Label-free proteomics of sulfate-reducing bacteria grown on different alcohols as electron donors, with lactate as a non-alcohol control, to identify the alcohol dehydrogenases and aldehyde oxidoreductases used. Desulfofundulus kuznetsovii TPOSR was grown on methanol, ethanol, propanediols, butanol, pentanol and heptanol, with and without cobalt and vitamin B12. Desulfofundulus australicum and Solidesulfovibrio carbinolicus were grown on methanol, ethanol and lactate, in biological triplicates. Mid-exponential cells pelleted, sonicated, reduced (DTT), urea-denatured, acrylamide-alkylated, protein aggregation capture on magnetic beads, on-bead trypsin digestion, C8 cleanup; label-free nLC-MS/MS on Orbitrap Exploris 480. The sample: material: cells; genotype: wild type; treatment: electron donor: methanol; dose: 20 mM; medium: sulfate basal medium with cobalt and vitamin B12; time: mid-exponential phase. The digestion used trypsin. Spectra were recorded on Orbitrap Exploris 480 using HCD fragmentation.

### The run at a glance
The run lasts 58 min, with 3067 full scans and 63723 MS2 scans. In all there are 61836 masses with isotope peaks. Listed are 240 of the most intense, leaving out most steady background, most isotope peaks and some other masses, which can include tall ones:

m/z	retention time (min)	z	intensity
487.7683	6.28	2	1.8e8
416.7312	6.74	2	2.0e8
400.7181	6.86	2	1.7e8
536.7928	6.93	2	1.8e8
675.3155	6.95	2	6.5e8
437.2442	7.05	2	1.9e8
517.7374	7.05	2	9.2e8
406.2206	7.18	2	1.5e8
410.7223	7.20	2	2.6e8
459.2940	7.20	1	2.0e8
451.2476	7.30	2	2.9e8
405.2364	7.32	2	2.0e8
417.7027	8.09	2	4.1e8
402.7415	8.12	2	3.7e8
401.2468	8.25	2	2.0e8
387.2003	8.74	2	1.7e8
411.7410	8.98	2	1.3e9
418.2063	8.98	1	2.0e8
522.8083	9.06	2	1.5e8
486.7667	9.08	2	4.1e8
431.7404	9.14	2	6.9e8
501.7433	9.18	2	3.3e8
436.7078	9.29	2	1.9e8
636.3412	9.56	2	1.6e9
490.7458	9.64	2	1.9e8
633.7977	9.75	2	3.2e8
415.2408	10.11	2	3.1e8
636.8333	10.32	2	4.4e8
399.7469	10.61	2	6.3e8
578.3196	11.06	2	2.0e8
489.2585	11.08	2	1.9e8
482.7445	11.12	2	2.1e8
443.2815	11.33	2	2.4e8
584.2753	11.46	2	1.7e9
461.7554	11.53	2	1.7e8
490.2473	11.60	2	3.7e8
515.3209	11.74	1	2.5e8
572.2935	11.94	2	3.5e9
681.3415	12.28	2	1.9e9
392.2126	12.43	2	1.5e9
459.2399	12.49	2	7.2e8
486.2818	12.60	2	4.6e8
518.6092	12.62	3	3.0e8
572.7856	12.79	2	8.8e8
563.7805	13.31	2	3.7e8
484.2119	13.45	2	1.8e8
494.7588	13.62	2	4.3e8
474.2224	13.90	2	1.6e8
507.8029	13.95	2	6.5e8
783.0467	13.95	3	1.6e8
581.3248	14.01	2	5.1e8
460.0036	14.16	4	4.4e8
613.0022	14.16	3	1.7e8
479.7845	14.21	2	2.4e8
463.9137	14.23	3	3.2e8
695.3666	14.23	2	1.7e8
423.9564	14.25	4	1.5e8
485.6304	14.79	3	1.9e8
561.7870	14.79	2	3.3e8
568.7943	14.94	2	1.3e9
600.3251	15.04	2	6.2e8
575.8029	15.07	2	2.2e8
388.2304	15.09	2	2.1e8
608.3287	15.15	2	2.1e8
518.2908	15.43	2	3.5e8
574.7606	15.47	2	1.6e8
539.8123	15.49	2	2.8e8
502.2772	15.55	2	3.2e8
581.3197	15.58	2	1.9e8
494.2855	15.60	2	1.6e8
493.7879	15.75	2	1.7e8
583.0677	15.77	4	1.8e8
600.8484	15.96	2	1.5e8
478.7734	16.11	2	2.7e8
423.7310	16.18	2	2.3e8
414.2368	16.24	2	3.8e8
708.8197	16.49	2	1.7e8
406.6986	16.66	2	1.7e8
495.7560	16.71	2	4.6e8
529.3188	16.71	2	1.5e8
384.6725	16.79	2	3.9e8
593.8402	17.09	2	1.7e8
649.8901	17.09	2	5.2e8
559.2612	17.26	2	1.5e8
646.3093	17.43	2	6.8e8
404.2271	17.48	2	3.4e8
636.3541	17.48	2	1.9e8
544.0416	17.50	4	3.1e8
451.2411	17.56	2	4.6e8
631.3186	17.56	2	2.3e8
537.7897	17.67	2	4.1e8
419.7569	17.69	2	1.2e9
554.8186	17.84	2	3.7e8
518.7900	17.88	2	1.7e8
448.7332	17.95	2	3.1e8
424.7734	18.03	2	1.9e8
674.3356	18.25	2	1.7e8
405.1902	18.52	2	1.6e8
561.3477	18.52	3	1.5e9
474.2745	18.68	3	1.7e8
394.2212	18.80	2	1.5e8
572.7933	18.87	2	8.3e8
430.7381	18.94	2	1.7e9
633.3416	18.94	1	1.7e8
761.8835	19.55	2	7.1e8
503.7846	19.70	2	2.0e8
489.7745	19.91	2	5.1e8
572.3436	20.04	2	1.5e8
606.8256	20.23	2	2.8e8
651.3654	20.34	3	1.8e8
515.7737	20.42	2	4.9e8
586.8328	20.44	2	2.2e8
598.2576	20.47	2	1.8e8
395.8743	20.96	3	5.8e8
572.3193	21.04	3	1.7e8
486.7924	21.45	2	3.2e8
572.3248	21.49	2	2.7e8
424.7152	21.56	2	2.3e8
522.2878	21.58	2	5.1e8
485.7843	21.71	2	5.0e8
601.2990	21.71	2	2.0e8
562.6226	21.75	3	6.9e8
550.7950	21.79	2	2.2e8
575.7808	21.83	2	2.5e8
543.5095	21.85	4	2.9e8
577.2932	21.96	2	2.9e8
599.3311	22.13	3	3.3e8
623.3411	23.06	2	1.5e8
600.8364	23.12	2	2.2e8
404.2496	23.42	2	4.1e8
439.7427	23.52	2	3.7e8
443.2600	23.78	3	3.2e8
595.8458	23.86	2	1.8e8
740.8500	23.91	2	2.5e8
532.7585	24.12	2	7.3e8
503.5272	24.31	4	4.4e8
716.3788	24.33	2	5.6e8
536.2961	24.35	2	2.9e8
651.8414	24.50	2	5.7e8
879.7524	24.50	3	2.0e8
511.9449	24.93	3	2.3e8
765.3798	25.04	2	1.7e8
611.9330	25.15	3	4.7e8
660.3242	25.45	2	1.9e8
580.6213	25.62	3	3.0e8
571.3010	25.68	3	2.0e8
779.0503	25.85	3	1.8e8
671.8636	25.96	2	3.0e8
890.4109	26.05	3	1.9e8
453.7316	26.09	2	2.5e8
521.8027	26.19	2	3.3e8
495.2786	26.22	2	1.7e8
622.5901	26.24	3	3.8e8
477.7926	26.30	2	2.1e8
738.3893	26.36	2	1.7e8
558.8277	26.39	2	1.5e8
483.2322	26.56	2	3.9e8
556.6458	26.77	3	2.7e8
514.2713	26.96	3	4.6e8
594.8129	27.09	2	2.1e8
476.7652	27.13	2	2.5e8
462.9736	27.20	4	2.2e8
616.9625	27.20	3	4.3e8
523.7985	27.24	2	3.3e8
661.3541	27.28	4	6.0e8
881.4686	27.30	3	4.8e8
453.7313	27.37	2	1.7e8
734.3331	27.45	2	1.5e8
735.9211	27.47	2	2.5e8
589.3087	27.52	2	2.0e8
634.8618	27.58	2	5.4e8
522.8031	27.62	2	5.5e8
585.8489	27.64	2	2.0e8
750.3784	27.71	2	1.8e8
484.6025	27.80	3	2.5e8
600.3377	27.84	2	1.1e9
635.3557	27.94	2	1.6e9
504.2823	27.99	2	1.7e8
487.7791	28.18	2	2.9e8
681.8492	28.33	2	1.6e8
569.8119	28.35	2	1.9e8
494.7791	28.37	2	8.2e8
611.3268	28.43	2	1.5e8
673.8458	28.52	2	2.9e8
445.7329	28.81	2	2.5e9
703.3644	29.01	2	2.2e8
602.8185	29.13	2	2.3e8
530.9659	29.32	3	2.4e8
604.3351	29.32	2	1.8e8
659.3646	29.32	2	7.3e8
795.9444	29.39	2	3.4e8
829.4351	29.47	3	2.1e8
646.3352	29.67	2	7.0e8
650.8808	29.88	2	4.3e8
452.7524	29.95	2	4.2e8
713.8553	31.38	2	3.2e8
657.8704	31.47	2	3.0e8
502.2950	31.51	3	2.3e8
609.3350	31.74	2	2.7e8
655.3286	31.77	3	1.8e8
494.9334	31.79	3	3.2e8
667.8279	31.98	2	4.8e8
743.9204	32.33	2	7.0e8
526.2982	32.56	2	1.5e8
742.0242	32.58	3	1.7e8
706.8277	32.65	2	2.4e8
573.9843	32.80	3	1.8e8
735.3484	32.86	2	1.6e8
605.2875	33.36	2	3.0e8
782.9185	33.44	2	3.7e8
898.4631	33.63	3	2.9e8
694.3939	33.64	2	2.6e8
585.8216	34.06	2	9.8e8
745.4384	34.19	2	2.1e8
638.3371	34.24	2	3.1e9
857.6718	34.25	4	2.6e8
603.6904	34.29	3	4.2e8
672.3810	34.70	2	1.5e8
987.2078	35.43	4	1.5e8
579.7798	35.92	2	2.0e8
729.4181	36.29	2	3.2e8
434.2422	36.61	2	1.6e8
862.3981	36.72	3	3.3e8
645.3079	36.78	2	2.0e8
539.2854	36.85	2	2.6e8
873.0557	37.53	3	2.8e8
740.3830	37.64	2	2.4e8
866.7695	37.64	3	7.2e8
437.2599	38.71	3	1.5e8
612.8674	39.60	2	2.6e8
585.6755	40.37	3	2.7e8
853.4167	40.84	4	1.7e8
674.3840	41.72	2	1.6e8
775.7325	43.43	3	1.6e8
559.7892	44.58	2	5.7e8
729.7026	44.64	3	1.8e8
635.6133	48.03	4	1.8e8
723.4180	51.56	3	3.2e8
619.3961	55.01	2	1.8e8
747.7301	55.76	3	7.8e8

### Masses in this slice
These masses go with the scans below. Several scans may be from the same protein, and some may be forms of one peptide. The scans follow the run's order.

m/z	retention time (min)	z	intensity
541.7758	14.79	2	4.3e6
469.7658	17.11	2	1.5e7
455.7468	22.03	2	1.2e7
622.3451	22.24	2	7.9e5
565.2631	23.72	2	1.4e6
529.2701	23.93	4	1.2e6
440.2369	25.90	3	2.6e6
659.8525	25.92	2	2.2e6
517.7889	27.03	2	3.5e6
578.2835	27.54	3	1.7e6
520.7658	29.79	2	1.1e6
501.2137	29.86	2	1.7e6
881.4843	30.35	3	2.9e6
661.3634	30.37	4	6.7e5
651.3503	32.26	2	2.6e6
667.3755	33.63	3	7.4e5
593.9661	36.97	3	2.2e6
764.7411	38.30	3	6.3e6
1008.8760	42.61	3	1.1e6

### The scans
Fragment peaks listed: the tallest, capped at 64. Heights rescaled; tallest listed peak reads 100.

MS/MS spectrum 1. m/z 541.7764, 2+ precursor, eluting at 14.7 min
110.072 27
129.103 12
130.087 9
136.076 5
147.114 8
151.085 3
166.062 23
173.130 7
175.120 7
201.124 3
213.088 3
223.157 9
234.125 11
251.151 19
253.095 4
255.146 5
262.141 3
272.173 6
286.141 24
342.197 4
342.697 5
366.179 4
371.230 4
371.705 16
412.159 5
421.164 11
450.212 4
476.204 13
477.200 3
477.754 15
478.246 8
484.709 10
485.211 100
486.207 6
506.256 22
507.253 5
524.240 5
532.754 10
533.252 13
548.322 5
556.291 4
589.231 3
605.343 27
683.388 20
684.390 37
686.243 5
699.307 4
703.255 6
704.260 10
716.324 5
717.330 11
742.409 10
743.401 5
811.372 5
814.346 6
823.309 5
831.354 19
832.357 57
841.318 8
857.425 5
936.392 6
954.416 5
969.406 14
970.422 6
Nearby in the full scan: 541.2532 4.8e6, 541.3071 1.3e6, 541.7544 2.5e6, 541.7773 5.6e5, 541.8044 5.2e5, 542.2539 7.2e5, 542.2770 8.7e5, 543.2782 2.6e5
Matches:
#1 AGPDHGYLPR | 99%
Source protein: Uncharacterized protein (C3Y92_16190, A0A4P6HPJ6, Solidesulfovibrio carbinolicus)
Interpreted peaks: H immonium 110.07; y5 605.34; y9++ 506.26; y6++ 371.71; y6 742.41; y1 175.12; y2 272.17; Y immonium 136.08; y4 548.32; y7 857.43; y2-NH3 255.15; b8 811.37

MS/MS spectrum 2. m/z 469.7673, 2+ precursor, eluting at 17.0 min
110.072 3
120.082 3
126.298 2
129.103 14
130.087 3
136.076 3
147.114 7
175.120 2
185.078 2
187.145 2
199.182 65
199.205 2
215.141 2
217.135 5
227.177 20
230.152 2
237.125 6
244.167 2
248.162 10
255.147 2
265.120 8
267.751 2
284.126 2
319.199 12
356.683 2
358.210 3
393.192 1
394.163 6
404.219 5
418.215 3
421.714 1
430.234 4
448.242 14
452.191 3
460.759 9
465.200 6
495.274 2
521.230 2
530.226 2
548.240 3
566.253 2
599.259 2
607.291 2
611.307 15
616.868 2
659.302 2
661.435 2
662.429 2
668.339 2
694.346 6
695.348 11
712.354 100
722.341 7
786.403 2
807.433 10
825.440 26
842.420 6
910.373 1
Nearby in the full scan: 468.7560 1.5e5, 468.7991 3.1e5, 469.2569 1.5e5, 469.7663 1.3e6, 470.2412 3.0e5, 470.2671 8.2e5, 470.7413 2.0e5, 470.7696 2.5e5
Matches:
#1 LLTYEATK | 99%
Source protein: Uracil phosphoribosyltransferase (upp, A0A4P6HPT2, Solidesulfovibrio carbinolicus)
Interpreted peaks: y6 712.35; a2 199.18; y7 825.44; b2 227.18; y5 611.31; y1-H2O 129.10; y4 448.24; y3 319.20; y7-H2O 807.43; y2 248.16; prec-H2O++ 460.76; internal TY 265.12; y1 147.11; internal TYE 394.16; y6-H2O 694.35; internal TYEA 465.20; internal TY-CO 237.13; y7-H2O++ 404.22; y4-H2O 430.23; y1-NH3 130.09; Y immonium 136.08; y2-H2O 230.15; y6++ 356.68; internal LT-CO 187.15; internal LT 215.14

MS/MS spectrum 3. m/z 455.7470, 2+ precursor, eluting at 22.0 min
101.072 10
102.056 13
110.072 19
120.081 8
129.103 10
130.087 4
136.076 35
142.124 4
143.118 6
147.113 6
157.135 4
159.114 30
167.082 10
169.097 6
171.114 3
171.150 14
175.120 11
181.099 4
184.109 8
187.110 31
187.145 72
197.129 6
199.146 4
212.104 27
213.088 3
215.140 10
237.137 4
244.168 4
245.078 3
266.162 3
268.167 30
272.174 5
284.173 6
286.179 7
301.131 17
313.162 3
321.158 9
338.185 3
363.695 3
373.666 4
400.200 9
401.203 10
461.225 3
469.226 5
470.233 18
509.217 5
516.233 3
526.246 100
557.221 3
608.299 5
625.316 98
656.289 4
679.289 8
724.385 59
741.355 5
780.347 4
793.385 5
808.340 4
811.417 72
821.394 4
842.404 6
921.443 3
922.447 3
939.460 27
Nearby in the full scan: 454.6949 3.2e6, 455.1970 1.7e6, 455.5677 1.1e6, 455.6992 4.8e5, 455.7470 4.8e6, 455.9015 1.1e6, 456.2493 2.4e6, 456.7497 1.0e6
Matches:
#1 VSVVGMYR | 99%
Source protein: Uracil phosphoribosyltransferase (upp, A0A4P6HPT2, Solidesulfovibrio carbinolicus)
Interpreted peaks: y4 526.25; y5 625.32; y7 811.42; y6 724.39; Y immonium 136.08; b2 187.11; b3-H2O 268.17; a2 159.11; internal VV-CO 171.15; y1 175.12; y2-NH3 321.16; b3 286.18; b2-H2O 169.10; y4-NH3 509.22; y3 469.23; internal VV 199.15; y2 338.19; y5++ 313.16

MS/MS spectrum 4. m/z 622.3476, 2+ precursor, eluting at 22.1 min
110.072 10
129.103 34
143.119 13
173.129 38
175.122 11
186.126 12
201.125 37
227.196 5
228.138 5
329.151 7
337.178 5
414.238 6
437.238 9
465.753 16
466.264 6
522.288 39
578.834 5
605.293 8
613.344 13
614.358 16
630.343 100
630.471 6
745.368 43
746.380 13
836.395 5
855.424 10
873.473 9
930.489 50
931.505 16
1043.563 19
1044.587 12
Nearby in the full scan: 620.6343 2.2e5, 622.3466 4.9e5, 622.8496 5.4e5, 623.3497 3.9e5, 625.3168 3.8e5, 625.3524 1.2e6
Matches:
#1 SLLGKDPMQVR | 99%
Source protein: Arginine/ornithine antiporter ArcD (C3Y92_00985, A0A4P6HLD1, Solidesulfovibrio carbinolicus)
Interpreted peaks: y5 630.34; y8 930.49; y6 745.37; y9++ 522.29; a2 173.13; b2 201.13; y9 1043.56; y8++ 465.75; b6 614.36; prec-H2O++ 613.34; internal GK 186.13; y1 175.12; y7 873.47; y7++ 437.24; internal LGKD 414.24; internal QV 228.14; y10++ 578.83

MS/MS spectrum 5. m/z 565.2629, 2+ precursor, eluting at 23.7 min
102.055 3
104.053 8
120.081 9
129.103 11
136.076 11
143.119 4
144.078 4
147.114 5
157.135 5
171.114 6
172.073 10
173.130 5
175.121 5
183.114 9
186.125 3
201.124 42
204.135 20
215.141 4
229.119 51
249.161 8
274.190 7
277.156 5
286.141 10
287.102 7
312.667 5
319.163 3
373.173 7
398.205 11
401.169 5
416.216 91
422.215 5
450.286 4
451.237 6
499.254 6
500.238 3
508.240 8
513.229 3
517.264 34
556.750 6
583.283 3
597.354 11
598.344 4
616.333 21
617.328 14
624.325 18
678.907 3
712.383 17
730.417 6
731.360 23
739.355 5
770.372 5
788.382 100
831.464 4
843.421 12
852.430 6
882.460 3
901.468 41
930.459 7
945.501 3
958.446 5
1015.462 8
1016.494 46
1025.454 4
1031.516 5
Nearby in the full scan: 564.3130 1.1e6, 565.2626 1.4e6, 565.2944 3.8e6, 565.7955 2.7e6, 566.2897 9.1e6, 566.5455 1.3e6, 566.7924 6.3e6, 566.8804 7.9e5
Matches:
#1 NGDMDFFRK | 90%
Source protein: Uncharacterized protein (C3Y92_16190, A0A4P6HPJ6, Solidesulfovibrio carbinolicus)
Interpreted peaks: y5 712.38; y6 843.42; y4 597.35; y1-H2O 129.10; b2 172.07; F immonium 120.08; y8++ 508.24; M immonium 104.05; y8 1015.46; b3 287.10; prec-NH3++ 556.75; y1 147.11; y7 958.45; y6++ 422.22; y3 450.29; a2 144.08
Further peaks fit a co-eluting peptide: IDIGDVTPDGK (2+, m/z 565.29): y2 204.14; b2 229.12; y3 319.16; y4 416.22; y5 517.26; y6 616.33; y7 731.36; y8 788.38; y9 901.47; y10 1016.49

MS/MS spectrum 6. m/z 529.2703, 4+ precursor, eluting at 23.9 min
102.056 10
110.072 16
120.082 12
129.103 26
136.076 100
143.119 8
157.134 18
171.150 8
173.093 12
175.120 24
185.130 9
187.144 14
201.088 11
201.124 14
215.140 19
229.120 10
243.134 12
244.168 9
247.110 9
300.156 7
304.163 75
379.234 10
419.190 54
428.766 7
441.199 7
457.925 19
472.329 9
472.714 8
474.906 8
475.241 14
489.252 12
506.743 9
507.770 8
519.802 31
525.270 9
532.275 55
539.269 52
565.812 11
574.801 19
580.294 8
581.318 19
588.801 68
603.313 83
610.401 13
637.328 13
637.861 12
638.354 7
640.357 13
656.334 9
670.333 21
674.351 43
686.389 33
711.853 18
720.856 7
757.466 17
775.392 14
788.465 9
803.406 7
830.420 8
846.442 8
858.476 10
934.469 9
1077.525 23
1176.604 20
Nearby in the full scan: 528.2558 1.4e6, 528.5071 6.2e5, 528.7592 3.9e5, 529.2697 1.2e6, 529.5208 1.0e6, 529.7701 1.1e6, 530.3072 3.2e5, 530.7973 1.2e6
Matches:
#1 LEKEHPDVEVYTAAIDER | 99%
Source protein: Uracil phosphoribosyltransferase (upp, A0A4P6HPT2, Solidesulfovibrio carbinolicus)
Interpreted peaks: Y immonium 136.08; y5 603.31; y2 304.16; b10++ 588.80; y4 532.28; y3 419.19; b9++ 539.27; y6 674.35; y1 175.12; b9 1077.53; b11++ 670.33; b10 1176.60; a2 215.14; internal AI-CO 157.13; b12-H2O++ 711.85; H immonium 110.07; y7 775.39; internal VE-CO 201.12; b5 637.33; b2 243.13; internal TA 173.09; internal VE 229.12; E immonium 102.06; internal AI 185.13; y6-H2O 656.33; b10-NH3++ 580.29; b12++ 720.86; internal PDVE 441.20; internal AID 300.16

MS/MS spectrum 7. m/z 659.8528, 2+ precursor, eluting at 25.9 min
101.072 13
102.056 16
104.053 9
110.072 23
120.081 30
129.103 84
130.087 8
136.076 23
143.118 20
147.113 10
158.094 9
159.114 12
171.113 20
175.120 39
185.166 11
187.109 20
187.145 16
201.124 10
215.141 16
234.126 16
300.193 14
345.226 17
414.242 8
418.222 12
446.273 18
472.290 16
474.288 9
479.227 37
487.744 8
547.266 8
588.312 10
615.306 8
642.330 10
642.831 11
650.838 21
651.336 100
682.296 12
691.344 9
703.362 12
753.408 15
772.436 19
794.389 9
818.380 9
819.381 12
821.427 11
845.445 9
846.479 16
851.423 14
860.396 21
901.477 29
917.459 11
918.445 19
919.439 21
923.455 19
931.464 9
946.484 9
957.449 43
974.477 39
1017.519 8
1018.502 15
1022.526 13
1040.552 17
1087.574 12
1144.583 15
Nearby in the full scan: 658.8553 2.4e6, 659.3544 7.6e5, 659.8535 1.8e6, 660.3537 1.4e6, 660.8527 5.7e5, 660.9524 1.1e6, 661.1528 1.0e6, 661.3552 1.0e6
Matches:
#1 NFRELANEIGR | 99%
Source protein: Uracil phosphoribosyltransferase (upp, A0A4P6HPT2, Solidesulfovibrio carbinolicus)
Interpreted peaks: prec-NH3++ 651.34; b8-NH3 957.45; y1 175.12; b8 974.48; b8-NH3++ 479.23; F immonium 120.08; y8 901.48; prec-H2O++ 650.84; internal IG-CO 143.12; internal IG 171.11; y7 772.44; y9-NH3 1040.55; y3 345.23; a2 234.13; E immonium 102.06; b10 1144.58; b3 418.22; y5 588.31; y1-NH3 158.09; a8 946.48; b4 547.27; b8++ 487.74

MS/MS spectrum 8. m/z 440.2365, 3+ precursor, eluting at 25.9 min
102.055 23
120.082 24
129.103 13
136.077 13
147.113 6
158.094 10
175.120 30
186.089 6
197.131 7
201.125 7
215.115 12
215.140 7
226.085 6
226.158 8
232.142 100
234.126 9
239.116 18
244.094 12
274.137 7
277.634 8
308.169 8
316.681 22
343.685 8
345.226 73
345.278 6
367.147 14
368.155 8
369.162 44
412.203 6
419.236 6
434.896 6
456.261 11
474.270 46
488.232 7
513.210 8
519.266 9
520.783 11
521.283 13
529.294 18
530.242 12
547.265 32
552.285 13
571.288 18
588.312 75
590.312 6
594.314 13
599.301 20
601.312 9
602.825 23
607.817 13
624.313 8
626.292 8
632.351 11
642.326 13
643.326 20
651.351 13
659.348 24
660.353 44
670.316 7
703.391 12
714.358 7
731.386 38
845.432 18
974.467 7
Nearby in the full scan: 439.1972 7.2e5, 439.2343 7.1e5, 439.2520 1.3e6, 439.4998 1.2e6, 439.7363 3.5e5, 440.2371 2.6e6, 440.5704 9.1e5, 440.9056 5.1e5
Same neutral mass as scan 7, at another charge and at about the same time. Shared peaks include scan 7's b4, b8, y1, y3 and y5.
Matches:
#1 NFRELANEIGR | 99%
Source protein: Uracil phosphoribosyltransferase (upp, A0A4P6HPT2, Solidesulfovibrio carbinolicus)
Interpreted peaks: y2 232.14; y5 588.31; y3 345.23; y4 474.27; b5 660.35; b6 731.39; b4 547.27; y1 175.12; F immonium 120.08; y6 659.35; E immonium 102.06; y10++ 602.83; b5-NH3 643.33; b7 845.43; y5-NH3 571.29; y9++ 529.29; y6-NH3 642.33; y10-NH3++ 594.31; y9-NH3++ isotope 521.28; a6 703.39; internal NE 244.09; y2-NH3 215.12; b4-NH3 530.24; a5 632.35; y9-NH3++ 520.78; y4-H2O 456.26; y1-NH3 158.09; a2 234.13; a4 519.27; b8 974.47; b4++ 274.14; b6-NH3 714.36; internal NE-H2O 226.09; internal AN 186.09

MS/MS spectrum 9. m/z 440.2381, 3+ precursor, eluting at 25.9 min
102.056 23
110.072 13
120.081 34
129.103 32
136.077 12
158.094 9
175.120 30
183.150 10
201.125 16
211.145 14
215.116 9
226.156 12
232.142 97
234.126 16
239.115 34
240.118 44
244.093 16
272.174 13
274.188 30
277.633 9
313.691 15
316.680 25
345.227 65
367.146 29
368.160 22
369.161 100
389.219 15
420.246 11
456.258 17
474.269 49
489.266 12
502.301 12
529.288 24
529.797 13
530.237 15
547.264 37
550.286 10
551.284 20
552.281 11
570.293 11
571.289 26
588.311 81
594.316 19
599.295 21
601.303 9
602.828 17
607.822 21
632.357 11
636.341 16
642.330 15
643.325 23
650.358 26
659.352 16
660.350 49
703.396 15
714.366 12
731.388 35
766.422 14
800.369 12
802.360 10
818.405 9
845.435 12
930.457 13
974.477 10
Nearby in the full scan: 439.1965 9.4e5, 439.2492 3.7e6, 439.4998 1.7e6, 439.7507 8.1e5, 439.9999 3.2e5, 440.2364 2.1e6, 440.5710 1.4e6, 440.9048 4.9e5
The same neutral mass as scan 7, in a different charge state and at about the same time. Shared peaks include scan 7's b4, b8, y1, y3 and y5.
Matches:
#1 NFRELANEIGR | 99%
Source protein: Uracil phosphoribosyltransferase (upp, A0A4P6HPT2, Solidesulfovibrio carbinolicus)
Interpreted peaks: y2 232.14; y5 588.31; y3 345.23; b5 660.35; y4 474.27; b4 547.26; b6 731.39; F immonium 120.08; y1 175.12; y5-NH3 571.29; y9++ 529.29; E immonium 102.06; b5-NH3 643.33; y10-NH3++ 594.32; y10++ 602.83; y4-H2O 456.26; internal NE 244.09; y6 659.35; a2 234.13; a6 703.40; b4-NH3 530.24; b7 845.44; b6-NH3 714.37; a5 632.36; b8 974.48; y2-NH3 215.12; y1-NH3 158.09

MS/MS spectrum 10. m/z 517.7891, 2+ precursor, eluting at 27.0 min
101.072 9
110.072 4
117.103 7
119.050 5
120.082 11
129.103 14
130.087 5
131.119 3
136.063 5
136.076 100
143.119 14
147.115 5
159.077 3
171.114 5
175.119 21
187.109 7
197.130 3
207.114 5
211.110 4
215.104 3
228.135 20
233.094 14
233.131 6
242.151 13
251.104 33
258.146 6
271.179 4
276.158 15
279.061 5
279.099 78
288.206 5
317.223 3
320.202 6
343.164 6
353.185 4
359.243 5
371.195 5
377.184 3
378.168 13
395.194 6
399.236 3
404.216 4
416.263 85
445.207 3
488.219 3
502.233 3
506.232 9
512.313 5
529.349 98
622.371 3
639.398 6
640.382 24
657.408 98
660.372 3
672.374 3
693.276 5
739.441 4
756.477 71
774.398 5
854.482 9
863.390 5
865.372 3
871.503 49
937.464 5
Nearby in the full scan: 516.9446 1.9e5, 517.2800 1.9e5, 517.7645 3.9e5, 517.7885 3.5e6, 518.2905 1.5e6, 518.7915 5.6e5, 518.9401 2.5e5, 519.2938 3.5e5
Matches:
#1 YDVQLGALR | 99%
Source protein: YeeE/YedE family protein (C3Y92_17395, A0A4P6HNT8, Solidesulfovibrio carbinolicus)
Interpreted peaks: Y immonium 136.08; y5 529.35; y6 657.41; y4 416.26; b2 279.10; y7 756.48; y8 871.50; a2 251.10; y6-NH3 640.38; y1 175.12; internal VQ 228.14; internal LG-CO 143.12; b3 378.17; internal QL 242.15; y8-NH3 854.48; b4 506.23; Q immonium 101.07; internal DV-CO 187.11; internal DVQ 343.16; y2 288.21; internal LG 171.11; y3 359.24; y2-NH3 271.18; y4-NH3 399.24; internal DV 215.10; b4-H2O 488.22

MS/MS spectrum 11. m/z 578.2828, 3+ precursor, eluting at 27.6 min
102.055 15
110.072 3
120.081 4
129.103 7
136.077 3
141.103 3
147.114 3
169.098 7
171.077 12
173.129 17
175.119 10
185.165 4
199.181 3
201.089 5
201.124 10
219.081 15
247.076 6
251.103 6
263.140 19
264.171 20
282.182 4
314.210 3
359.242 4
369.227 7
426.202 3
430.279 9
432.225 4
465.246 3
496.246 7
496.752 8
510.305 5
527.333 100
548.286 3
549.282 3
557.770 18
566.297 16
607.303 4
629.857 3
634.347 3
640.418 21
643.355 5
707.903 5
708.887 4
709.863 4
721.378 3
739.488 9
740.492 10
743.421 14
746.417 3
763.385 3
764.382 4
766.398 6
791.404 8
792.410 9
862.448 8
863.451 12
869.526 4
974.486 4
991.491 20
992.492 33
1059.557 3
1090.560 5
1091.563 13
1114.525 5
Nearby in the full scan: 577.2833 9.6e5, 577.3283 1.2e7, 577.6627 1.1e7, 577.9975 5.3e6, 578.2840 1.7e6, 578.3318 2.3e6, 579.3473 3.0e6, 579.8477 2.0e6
Matches:
#1 VRDHTFTAADVEQPF | 60%
#2 something else | 40%
Source protein: Arginine/ornithine antiporter ArcD (C3Y92_00985, A0A4P6HLD1, Solidesulfovibrio carbinolicus), if the peptide is right
Interpreted peaks: y2 263.14; b10++ 557.77; E immonium 102.06; b10 1114.53; F immonium 120.08; b11++ 607.30; H immonium 110.07
Further peaks fit a co-eluting peptide: VLDHTPGAAEVLPAIAR (3+, m/z 577.33): y1 175.12; y3 359.24; y4 430.28; b4 465.25; y5 527.33; b5 566.30; y6 640.42; y7 739.49; b8 791.40; b9 862.45; b10 991.49; b11 1090.56

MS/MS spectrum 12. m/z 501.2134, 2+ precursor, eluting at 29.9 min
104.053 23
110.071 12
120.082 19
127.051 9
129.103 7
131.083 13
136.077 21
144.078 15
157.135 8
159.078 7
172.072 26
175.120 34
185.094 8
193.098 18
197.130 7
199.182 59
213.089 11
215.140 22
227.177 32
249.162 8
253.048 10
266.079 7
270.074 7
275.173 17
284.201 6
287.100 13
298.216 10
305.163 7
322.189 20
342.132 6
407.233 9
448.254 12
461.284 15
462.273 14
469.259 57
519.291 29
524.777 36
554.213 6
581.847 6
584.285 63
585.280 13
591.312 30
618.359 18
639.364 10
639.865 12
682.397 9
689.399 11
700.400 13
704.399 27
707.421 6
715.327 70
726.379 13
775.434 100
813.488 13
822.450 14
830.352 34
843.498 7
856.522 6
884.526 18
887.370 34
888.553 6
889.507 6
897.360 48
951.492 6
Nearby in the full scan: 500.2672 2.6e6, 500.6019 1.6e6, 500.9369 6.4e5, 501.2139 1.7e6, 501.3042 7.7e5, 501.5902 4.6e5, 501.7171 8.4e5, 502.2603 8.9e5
Against scan 5, this peptide measures about 128.10 Da lighter. Recurring here: scan 5's b2 and b3. Moved by the same mass: that scan's y3 to 322.19 (y2 here), y4 to 469.26 (y3 here), y5 to 584.29 (y4 here), y6 to 715.33 (y5 here), y7 to 830.35 (y6 here).
Matches:
#1 NGDMDFFR | 99%
Source protein: Uncharacterized protein (C3Y92_16190, A0A4P6HPJ6, Solidesulfovibrio carbinolicus)
Interpreted peaks: y5 715.33; y4 584.29; y3 469.26; y6 830.35; y7 887.37; y1 175.12; b2 172.07; M immonium 104.05; y2 322.19; F immonium 120.08; a2 144.08; b3 287.10; b3-NH3 270.07; y2-NH3 305.16
Further peaks fit a co-eluting peptide: TRELISLAVAATTR (3+, m/z 501.30): y4 448.25; y5 519.29; y6 618.36; y7 689.40; b6 700.40; b7 813.49; b8 884.53

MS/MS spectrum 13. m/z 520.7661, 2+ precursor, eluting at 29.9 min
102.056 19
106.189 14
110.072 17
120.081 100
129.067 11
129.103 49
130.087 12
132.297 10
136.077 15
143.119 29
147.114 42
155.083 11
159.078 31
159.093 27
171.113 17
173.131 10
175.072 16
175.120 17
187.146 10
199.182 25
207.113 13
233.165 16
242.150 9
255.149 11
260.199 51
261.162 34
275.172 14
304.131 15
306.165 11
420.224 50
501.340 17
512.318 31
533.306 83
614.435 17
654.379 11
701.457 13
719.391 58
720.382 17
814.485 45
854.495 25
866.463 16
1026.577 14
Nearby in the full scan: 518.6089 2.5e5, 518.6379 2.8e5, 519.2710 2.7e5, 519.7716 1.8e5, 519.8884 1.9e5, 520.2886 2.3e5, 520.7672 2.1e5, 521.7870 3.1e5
Matches:
#1 SSFWLSASR | 99%
Source protein: Arginine/ornithine antiporter ArcD (C3Y92_00985, A0A4P6HLD1, Solidesulfovibrio carbinolicus)
Interpreted peaks: F immonium 120.08; y5 533.31; y6 719.39; y4 420.22; W immonium 159.09; y1 175.12; b2 175.07; y7 866.46; b3-H2O 304.13

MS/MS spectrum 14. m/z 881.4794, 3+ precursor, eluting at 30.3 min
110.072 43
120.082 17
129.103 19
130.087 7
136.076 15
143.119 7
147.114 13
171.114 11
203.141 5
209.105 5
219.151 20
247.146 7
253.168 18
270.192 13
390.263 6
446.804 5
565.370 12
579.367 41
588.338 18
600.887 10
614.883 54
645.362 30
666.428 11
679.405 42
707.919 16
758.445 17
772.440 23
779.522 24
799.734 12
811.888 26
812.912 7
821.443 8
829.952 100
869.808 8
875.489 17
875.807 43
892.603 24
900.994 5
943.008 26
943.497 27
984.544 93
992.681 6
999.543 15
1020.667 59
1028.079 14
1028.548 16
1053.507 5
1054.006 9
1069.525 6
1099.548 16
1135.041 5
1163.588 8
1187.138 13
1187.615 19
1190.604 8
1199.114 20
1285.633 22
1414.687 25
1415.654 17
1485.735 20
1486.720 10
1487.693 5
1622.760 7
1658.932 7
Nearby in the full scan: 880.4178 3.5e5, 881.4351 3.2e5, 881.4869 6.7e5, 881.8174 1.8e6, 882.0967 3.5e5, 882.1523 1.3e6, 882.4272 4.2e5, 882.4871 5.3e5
Matches:
#1 LRPVSLILQHAEGEDPELGPGSTVK | 99%
Source protein: Uncharacterized protein (C3Y92_16190, A0A4P6HPJ6, Solidesulfovibrio carbinolicus)
Interpreted peaks: b15++ 829.95; y10 984.54; b9 1020.67; b11++ 614.88; H immonium 110.07; prec-NH3+++ 875.81; b12++ 679.41; b10++ 579.37; y7 645.36; y16++ 811.89; b17++ 943.01; y14 1414.69; b7 779.52; b8 892.60; b14++ 772.44; y13 1285.63; y15 1485.74; b23++ 1199.11; y1-H2O 129.10; b2-NH3 253.17; y6 588.34; y8 758.45; prec-H2O+++ 875.49; b13++ 707.92; y11 1099.55; b18++ 999.54; b2 270.19; y23++ 1187.14; y1 147.11; internal LG 171.11; b6 666.43; b15-NH3++ 821.44; b23-NH3++ 1190.60; internal LG-CO 143.12; y1-NH3 130.09; y16 1622.76; b7++ 390.26; b8++ 446.80; internal HA 209.11

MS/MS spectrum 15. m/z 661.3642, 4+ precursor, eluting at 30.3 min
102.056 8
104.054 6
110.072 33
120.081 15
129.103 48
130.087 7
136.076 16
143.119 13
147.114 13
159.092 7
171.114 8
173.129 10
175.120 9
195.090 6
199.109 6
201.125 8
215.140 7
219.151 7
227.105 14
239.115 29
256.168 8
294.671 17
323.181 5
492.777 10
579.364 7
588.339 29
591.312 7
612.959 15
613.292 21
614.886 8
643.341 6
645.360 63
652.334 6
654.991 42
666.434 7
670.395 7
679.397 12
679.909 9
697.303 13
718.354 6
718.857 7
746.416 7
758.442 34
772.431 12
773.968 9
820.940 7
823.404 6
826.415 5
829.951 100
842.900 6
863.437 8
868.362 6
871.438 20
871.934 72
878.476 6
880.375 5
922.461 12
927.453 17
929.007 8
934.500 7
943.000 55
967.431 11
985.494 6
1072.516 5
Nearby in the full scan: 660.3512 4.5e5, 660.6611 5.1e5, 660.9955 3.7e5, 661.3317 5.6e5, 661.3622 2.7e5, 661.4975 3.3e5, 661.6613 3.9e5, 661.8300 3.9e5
Same neutral mass as scan 14, at another charge and at about the same time. Shared peaks include that scan's b12++, b14++, b15++, b17++, y1, y6, y7 and y8.
Matches:
#1 LRPVSLILQHAEGEDPELGPGSTVK | 90%
Source protein: Uncharacterized protein (C3Y92_16190, A0A4P6HPJ6, Solidesulfovibrio carbinolicus)
Interpreted peaks: b15++ 829.95; y7 645.36; b17++ 943.00; y1-H2O 129.10; y8 758.44; H immonium 110.07; y6 588.34; y6++ 294.67; internal PE 227.11; y1 147.11; internal LG-CO 143.12; b14++ 772.43; b12++ 679.40; internal SL-CO 173.13; y10++ 492.78; b3-H2O++ 175.12; internal SL 201.13; E immonium 102.06; b11++ 614.89; internal LG 171.11; b12-H2O++ 670.40; b15-H2O++ 820.94; b6 666.43; b10++ 579.36; y1-NH3 130.09; internal PE-CO 199.11; b16++ 878.48; y7++ 323.18

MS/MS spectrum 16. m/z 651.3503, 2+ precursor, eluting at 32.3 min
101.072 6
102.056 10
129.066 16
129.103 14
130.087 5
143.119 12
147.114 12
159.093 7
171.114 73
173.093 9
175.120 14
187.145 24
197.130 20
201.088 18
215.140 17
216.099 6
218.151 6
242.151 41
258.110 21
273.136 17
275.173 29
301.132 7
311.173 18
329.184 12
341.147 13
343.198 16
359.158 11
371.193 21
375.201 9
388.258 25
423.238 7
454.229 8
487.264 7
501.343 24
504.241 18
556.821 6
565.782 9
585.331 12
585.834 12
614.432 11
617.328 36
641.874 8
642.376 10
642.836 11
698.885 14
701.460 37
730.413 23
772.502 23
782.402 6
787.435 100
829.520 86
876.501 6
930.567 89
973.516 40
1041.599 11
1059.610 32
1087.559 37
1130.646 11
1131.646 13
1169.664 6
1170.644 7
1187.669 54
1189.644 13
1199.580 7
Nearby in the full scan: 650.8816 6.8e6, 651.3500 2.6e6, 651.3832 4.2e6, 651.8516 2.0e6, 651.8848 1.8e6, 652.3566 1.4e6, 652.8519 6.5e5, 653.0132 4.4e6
Matches:
#1 LTNWGLLEAER | 99%
Source protein: Uncharacterized protein (C3Y92_16190, A0A4P6HPJ6, Solidesulfovibrio carbinolicus)
Interpreted peaks: y7 787.44; y8 973.52; y9 1087.56; y5 617.33; a2 187.15; y6 730.41; b2-H2O 197.13; b3-H2O 311.17; y4 504.24; b2 215.14; y1 175.12; b3 329.18; prec-NH3++ 642.84; E immonium 102.06; y3 375.20; W immonium 159.09; y8++ 487.26
Further peaks fit a co-eluting peptide: IGAETGASILLGAK (2+, m/z 650.88): y1 147.11; b2 171.11; y2 218.15; b3 242.15; y3 275.17; b4 371.19; y4 388.26; y5 501.34; y7 701.46; y8 772.50; y9 829.52; y10 930.57; y11 1059.61; y12 1130.65; y13 1187.67

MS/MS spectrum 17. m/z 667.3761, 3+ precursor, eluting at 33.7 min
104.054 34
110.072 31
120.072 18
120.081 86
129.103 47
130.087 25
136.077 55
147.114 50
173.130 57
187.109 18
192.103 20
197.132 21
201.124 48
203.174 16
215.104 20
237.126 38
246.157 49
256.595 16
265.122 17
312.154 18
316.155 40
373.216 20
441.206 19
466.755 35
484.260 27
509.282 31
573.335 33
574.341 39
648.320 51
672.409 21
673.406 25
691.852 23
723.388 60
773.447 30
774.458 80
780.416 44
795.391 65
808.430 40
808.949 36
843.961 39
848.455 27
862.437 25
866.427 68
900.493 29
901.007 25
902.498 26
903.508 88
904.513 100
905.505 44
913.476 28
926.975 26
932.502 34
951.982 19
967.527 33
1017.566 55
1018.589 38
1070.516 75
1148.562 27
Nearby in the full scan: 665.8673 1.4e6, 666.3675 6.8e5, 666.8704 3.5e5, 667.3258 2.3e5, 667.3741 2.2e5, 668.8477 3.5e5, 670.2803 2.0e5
Matches:
#1 SILAGLGGGELETVSLRAEK | 90%
Source protein: Uncharacterized protein (C3Y92_18575, A0A4P6HPU7, Solidesulfovibrio carbinolicus)
Interpreted peaks: y14++ 723.39; a2 173.13; y1 147.11; b2 201.12; y1-H2O 129.10; y16++ 808.43; y17++ 843.96; y10++ 573.34; y18++ 900.49; y1-NH3 130.09
Further peaks fit a co-eluting peptide: YTGFAFGMGVER (2+, m/z 667.82): b2 265.12; y6 648.32; y7 795.39; y8 866.43; y10 1070.52

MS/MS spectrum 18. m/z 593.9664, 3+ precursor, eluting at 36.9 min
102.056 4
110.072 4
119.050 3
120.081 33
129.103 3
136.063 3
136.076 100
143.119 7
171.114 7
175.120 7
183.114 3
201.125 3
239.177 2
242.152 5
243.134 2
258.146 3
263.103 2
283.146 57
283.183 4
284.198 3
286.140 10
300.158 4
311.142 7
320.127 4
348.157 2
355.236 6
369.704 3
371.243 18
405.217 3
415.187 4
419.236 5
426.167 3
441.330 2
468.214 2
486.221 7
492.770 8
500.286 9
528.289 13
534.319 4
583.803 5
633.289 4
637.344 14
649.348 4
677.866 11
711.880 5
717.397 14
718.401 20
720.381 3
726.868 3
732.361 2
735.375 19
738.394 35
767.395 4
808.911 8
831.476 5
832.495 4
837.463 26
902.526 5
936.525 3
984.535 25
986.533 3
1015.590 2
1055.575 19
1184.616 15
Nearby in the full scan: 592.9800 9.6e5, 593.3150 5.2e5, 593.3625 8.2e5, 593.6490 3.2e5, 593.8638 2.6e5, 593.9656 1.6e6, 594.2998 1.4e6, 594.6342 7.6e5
Matches:
#1 YFDGLEAFVTHEPVR | 99%
Source protein: Uncharacterized protein (C3Y92_18575, A0A4P6HPU7, Solidesulfovibrio carbinolicus)
Interpreted peaks: Y immonium 136.08; a2 283.15; y6 738.39; F immonium 120.08; y7 837.46; y8 984.54; y13++ 735.38; y9 1055.58; y3 371.24; y10 1184.62; y5 637.34; y9++ 528.29; y12++ 677.87; internal DGL 286.14; y4 500.29; y8++ 492.77; y14++ 808.91; y1 175.12; b2 311.14; internal GL 171.11; internal GL-CO 143.12; y10-H2O++ 583.80; y7++ 419.24; internal FDG 320.13; E immonium 102.06; internal GLE 300.16; y11++ 649.35; H immonium 110.07; internal DGLE 415.19; y6++ 369.70; y13-NH3++ 726.87; b3 426.17; y6-H2O 720.38; internal VT 201.13; internal VT-H2O 183.11; internal FD 263.10; internal LE 243.13; internal EAF 348.16

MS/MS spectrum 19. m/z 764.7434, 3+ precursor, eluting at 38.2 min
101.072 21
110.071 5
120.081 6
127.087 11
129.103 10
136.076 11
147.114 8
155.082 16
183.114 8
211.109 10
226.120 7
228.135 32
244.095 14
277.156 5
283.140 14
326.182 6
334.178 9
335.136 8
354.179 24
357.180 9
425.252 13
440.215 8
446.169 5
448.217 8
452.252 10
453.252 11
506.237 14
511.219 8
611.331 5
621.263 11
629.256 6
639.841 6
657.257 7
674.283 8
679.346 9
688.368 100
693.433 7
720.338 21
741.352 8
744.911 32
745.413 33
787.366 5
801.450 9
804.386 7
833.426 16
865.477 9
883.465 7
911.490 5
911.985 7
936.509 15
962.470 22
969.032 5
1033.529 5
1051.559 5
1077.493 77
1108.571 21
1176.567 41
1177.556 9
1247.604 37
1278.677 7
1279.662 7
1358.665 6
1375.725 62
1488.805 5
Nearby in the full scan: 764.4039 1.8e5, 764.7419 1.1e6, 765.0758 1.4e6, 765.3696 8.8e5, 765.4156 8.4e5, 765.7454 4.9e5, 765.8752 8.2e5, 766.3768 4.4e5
Matches:
#1 LNENGYILPGLGDAGDKIFGTK | 99%
Source protein: Uracil phosphoribosyltransferase (upp, A0A4P6HPT2, Solidesulfovibrio carbinolicus)
Interpreted peaks: y14++ 688.37; y14 1375.73; y15++ isotope 745.41; b2 228.14; y15++ 744.91; y11 1108.57; y9 936.51; internal NE 244.10; Y immonium 136.08; b2-NH3 211.11; y1-H2O 129.10; y4 452.25; internal GYI 334.18; y8 865.48; b3 357.18; y16++ 801.45; b6-NH3 674.28; internal NGY 335.14; internal PGLGD 440.22; b5-NH3 511.22; y1 147.11; b7 804.39; b18-H2O++ 911.99; y6 693.43; y13 1278.68; F immonium 120.08; y13++ 639.84; internal YI 277.16; y10-H2O 1033.53; b7-NH3 787.37; y10 1051.56; y15 1488.81; y12++ 611.33; y18++ 911.49
Further peaks fit a co-eluting peptide: GPQAVDEIVDAMER (2+, m/z 765.37): b2 155.08; b3 283.14; b4 354.18; y6 720.34; y7 833.43; y8 962.47; y9 1077.49; y10 1176.57; y11 1247.60

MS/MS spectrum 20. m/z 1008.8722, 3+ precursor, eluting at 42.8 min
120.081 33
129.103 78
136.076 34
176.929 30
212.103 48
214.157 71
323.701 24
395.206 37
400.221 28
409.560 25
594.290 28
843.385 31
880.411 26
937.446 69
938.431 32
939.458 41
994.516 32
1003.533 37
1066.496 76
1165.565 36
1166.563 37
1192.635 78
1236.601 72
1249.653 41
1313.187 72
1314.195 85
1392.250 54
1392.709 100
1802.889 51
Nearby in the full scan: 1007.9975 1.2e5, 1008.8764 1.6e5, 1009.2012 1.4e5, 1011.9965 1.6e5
Matches:
#1 QIASPGGLIAWKPELAGVAVEGAEGLDYGR | 90%
Source protein: Uncharacterized protein (C3Y92_18575, A0A4P6HPU7, Solidesulfovibrio carbinolicus)
Interpreted peaks: y14 1392.71; b25-H2O++ 1192.64; y10 1066.50; y26++ 1313.19; y12 1236.60; a2 214.16; y9 937.45; y28++ 1392.25; y18 1802.89; internal PGG 212.10; b26-NH3++ 1249.65; y3 395.21; y11 isotope 1166.56; y11 1165.57; Y immonium 136.08; b7-NH3 594.29; b4 400.22; y8 880.41

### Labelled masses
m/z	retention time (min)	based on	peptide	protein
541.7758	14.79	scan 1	AGPDHGYLPR	Uncharacterized protein (A0A4P6HPJ6)
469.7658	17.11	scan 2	LLTYEATK	upp
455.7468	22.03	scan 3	VSVVGMYR	upp
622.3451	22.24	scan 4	SLLGKDPMQVR	Arginine/ornithine antiporter ArcD (A0A4P6HLD1)
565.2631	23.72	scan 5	NGDMDFFRK	Uncharacterized protein (A0A4P6HPJ6)
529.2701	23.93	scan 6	LEKEHPDVEVYTAAIDER	upp
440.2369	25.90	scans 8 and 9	NFRELANEIGR	upp
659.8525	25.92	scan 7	NFRELANEIGR	upp
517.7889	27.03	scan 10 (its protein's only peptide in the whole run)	YDVQLGALR	YeeE/YedE family protein (A0A4P6HNT8) (rests on one peptide)
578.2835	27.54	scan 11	VRDHTFTAADVEQPF (uncertain)	Arginine/ornithine antiporter ArcD (A0A4P6HLD1), if the peptide is right
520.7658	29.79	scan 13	SSFWLSASR	Arginine/ornithine antiporter ArcD (A0A4P6HLD1)
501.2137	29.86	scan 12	NGDMDFFR	Uncharacterized protein (A0A4P6HPJ6)
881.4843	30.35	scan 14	LRPVSLILQHAEGEDPELGPGSTVK	Uncharacterized protein (A0A4P6HPJ6)
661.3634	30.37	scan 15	LRPVSLILQHAEGEDPELGPGSTVK	Uncharacterized protein (A0A4P6HPJ6)
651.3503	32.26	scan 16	LTNWGLLEAER	Uncharacterized protein (A0A4P6HPJ6)
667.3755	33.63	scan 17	SILAGLGGGELETVSLRAEK	Uncharacterized protein (A0A4P6HPU7)
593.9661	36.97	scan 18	YFDGLEAFVTHEPVR	Uncharacterized protein (A0A4P6HPU7)
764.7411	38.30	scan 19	LNENGYILPGLGDAGDKIFGTK	upp
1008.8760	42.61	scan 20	QIASPGGLIAWKPELAGVAVEGAEGLDYGR	Uncharacterized protein (A0A4P6HPU7)

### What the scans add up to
- Scans 1, 5, 12, 14, 15 and 16: 5 peptides of Uncharacterized protein (C3Y92_16190, A0A4P6HPJ6, Solidesulfovibrio carbinolicus). These scans cover residues 96-104, 139-174 and 194-203 of its 203 residues.
- Scans 2, 3, 6, 7, 8, 9 and 19: 5 peptides of Uracil phosphoribosyltransferase (upp, A0A4P6HPT2, Solidesulfovibrio carbinolicus). These scans cover residues 27-45, 96-103 and 169-208 of its 208 residues.
- Scans 4 and 13: 2 peptides of Arginine/ornithine antiporter ArcD (C3Y92_00985, A0A4P6HLD1, Solidesulfovibrio carbinolicus). These scans cover residues 11-19 and 102-112 of its 138 residues. Scan 11 may belong here too.
- Scans 17, 18 and 20: 3 peptides of Uncharacterized protein (C3Y92_18575, A0A4P6HPU7, Solidesulfovibrio carbinolicus). These scans cover residues 6-70 of its 354 residues.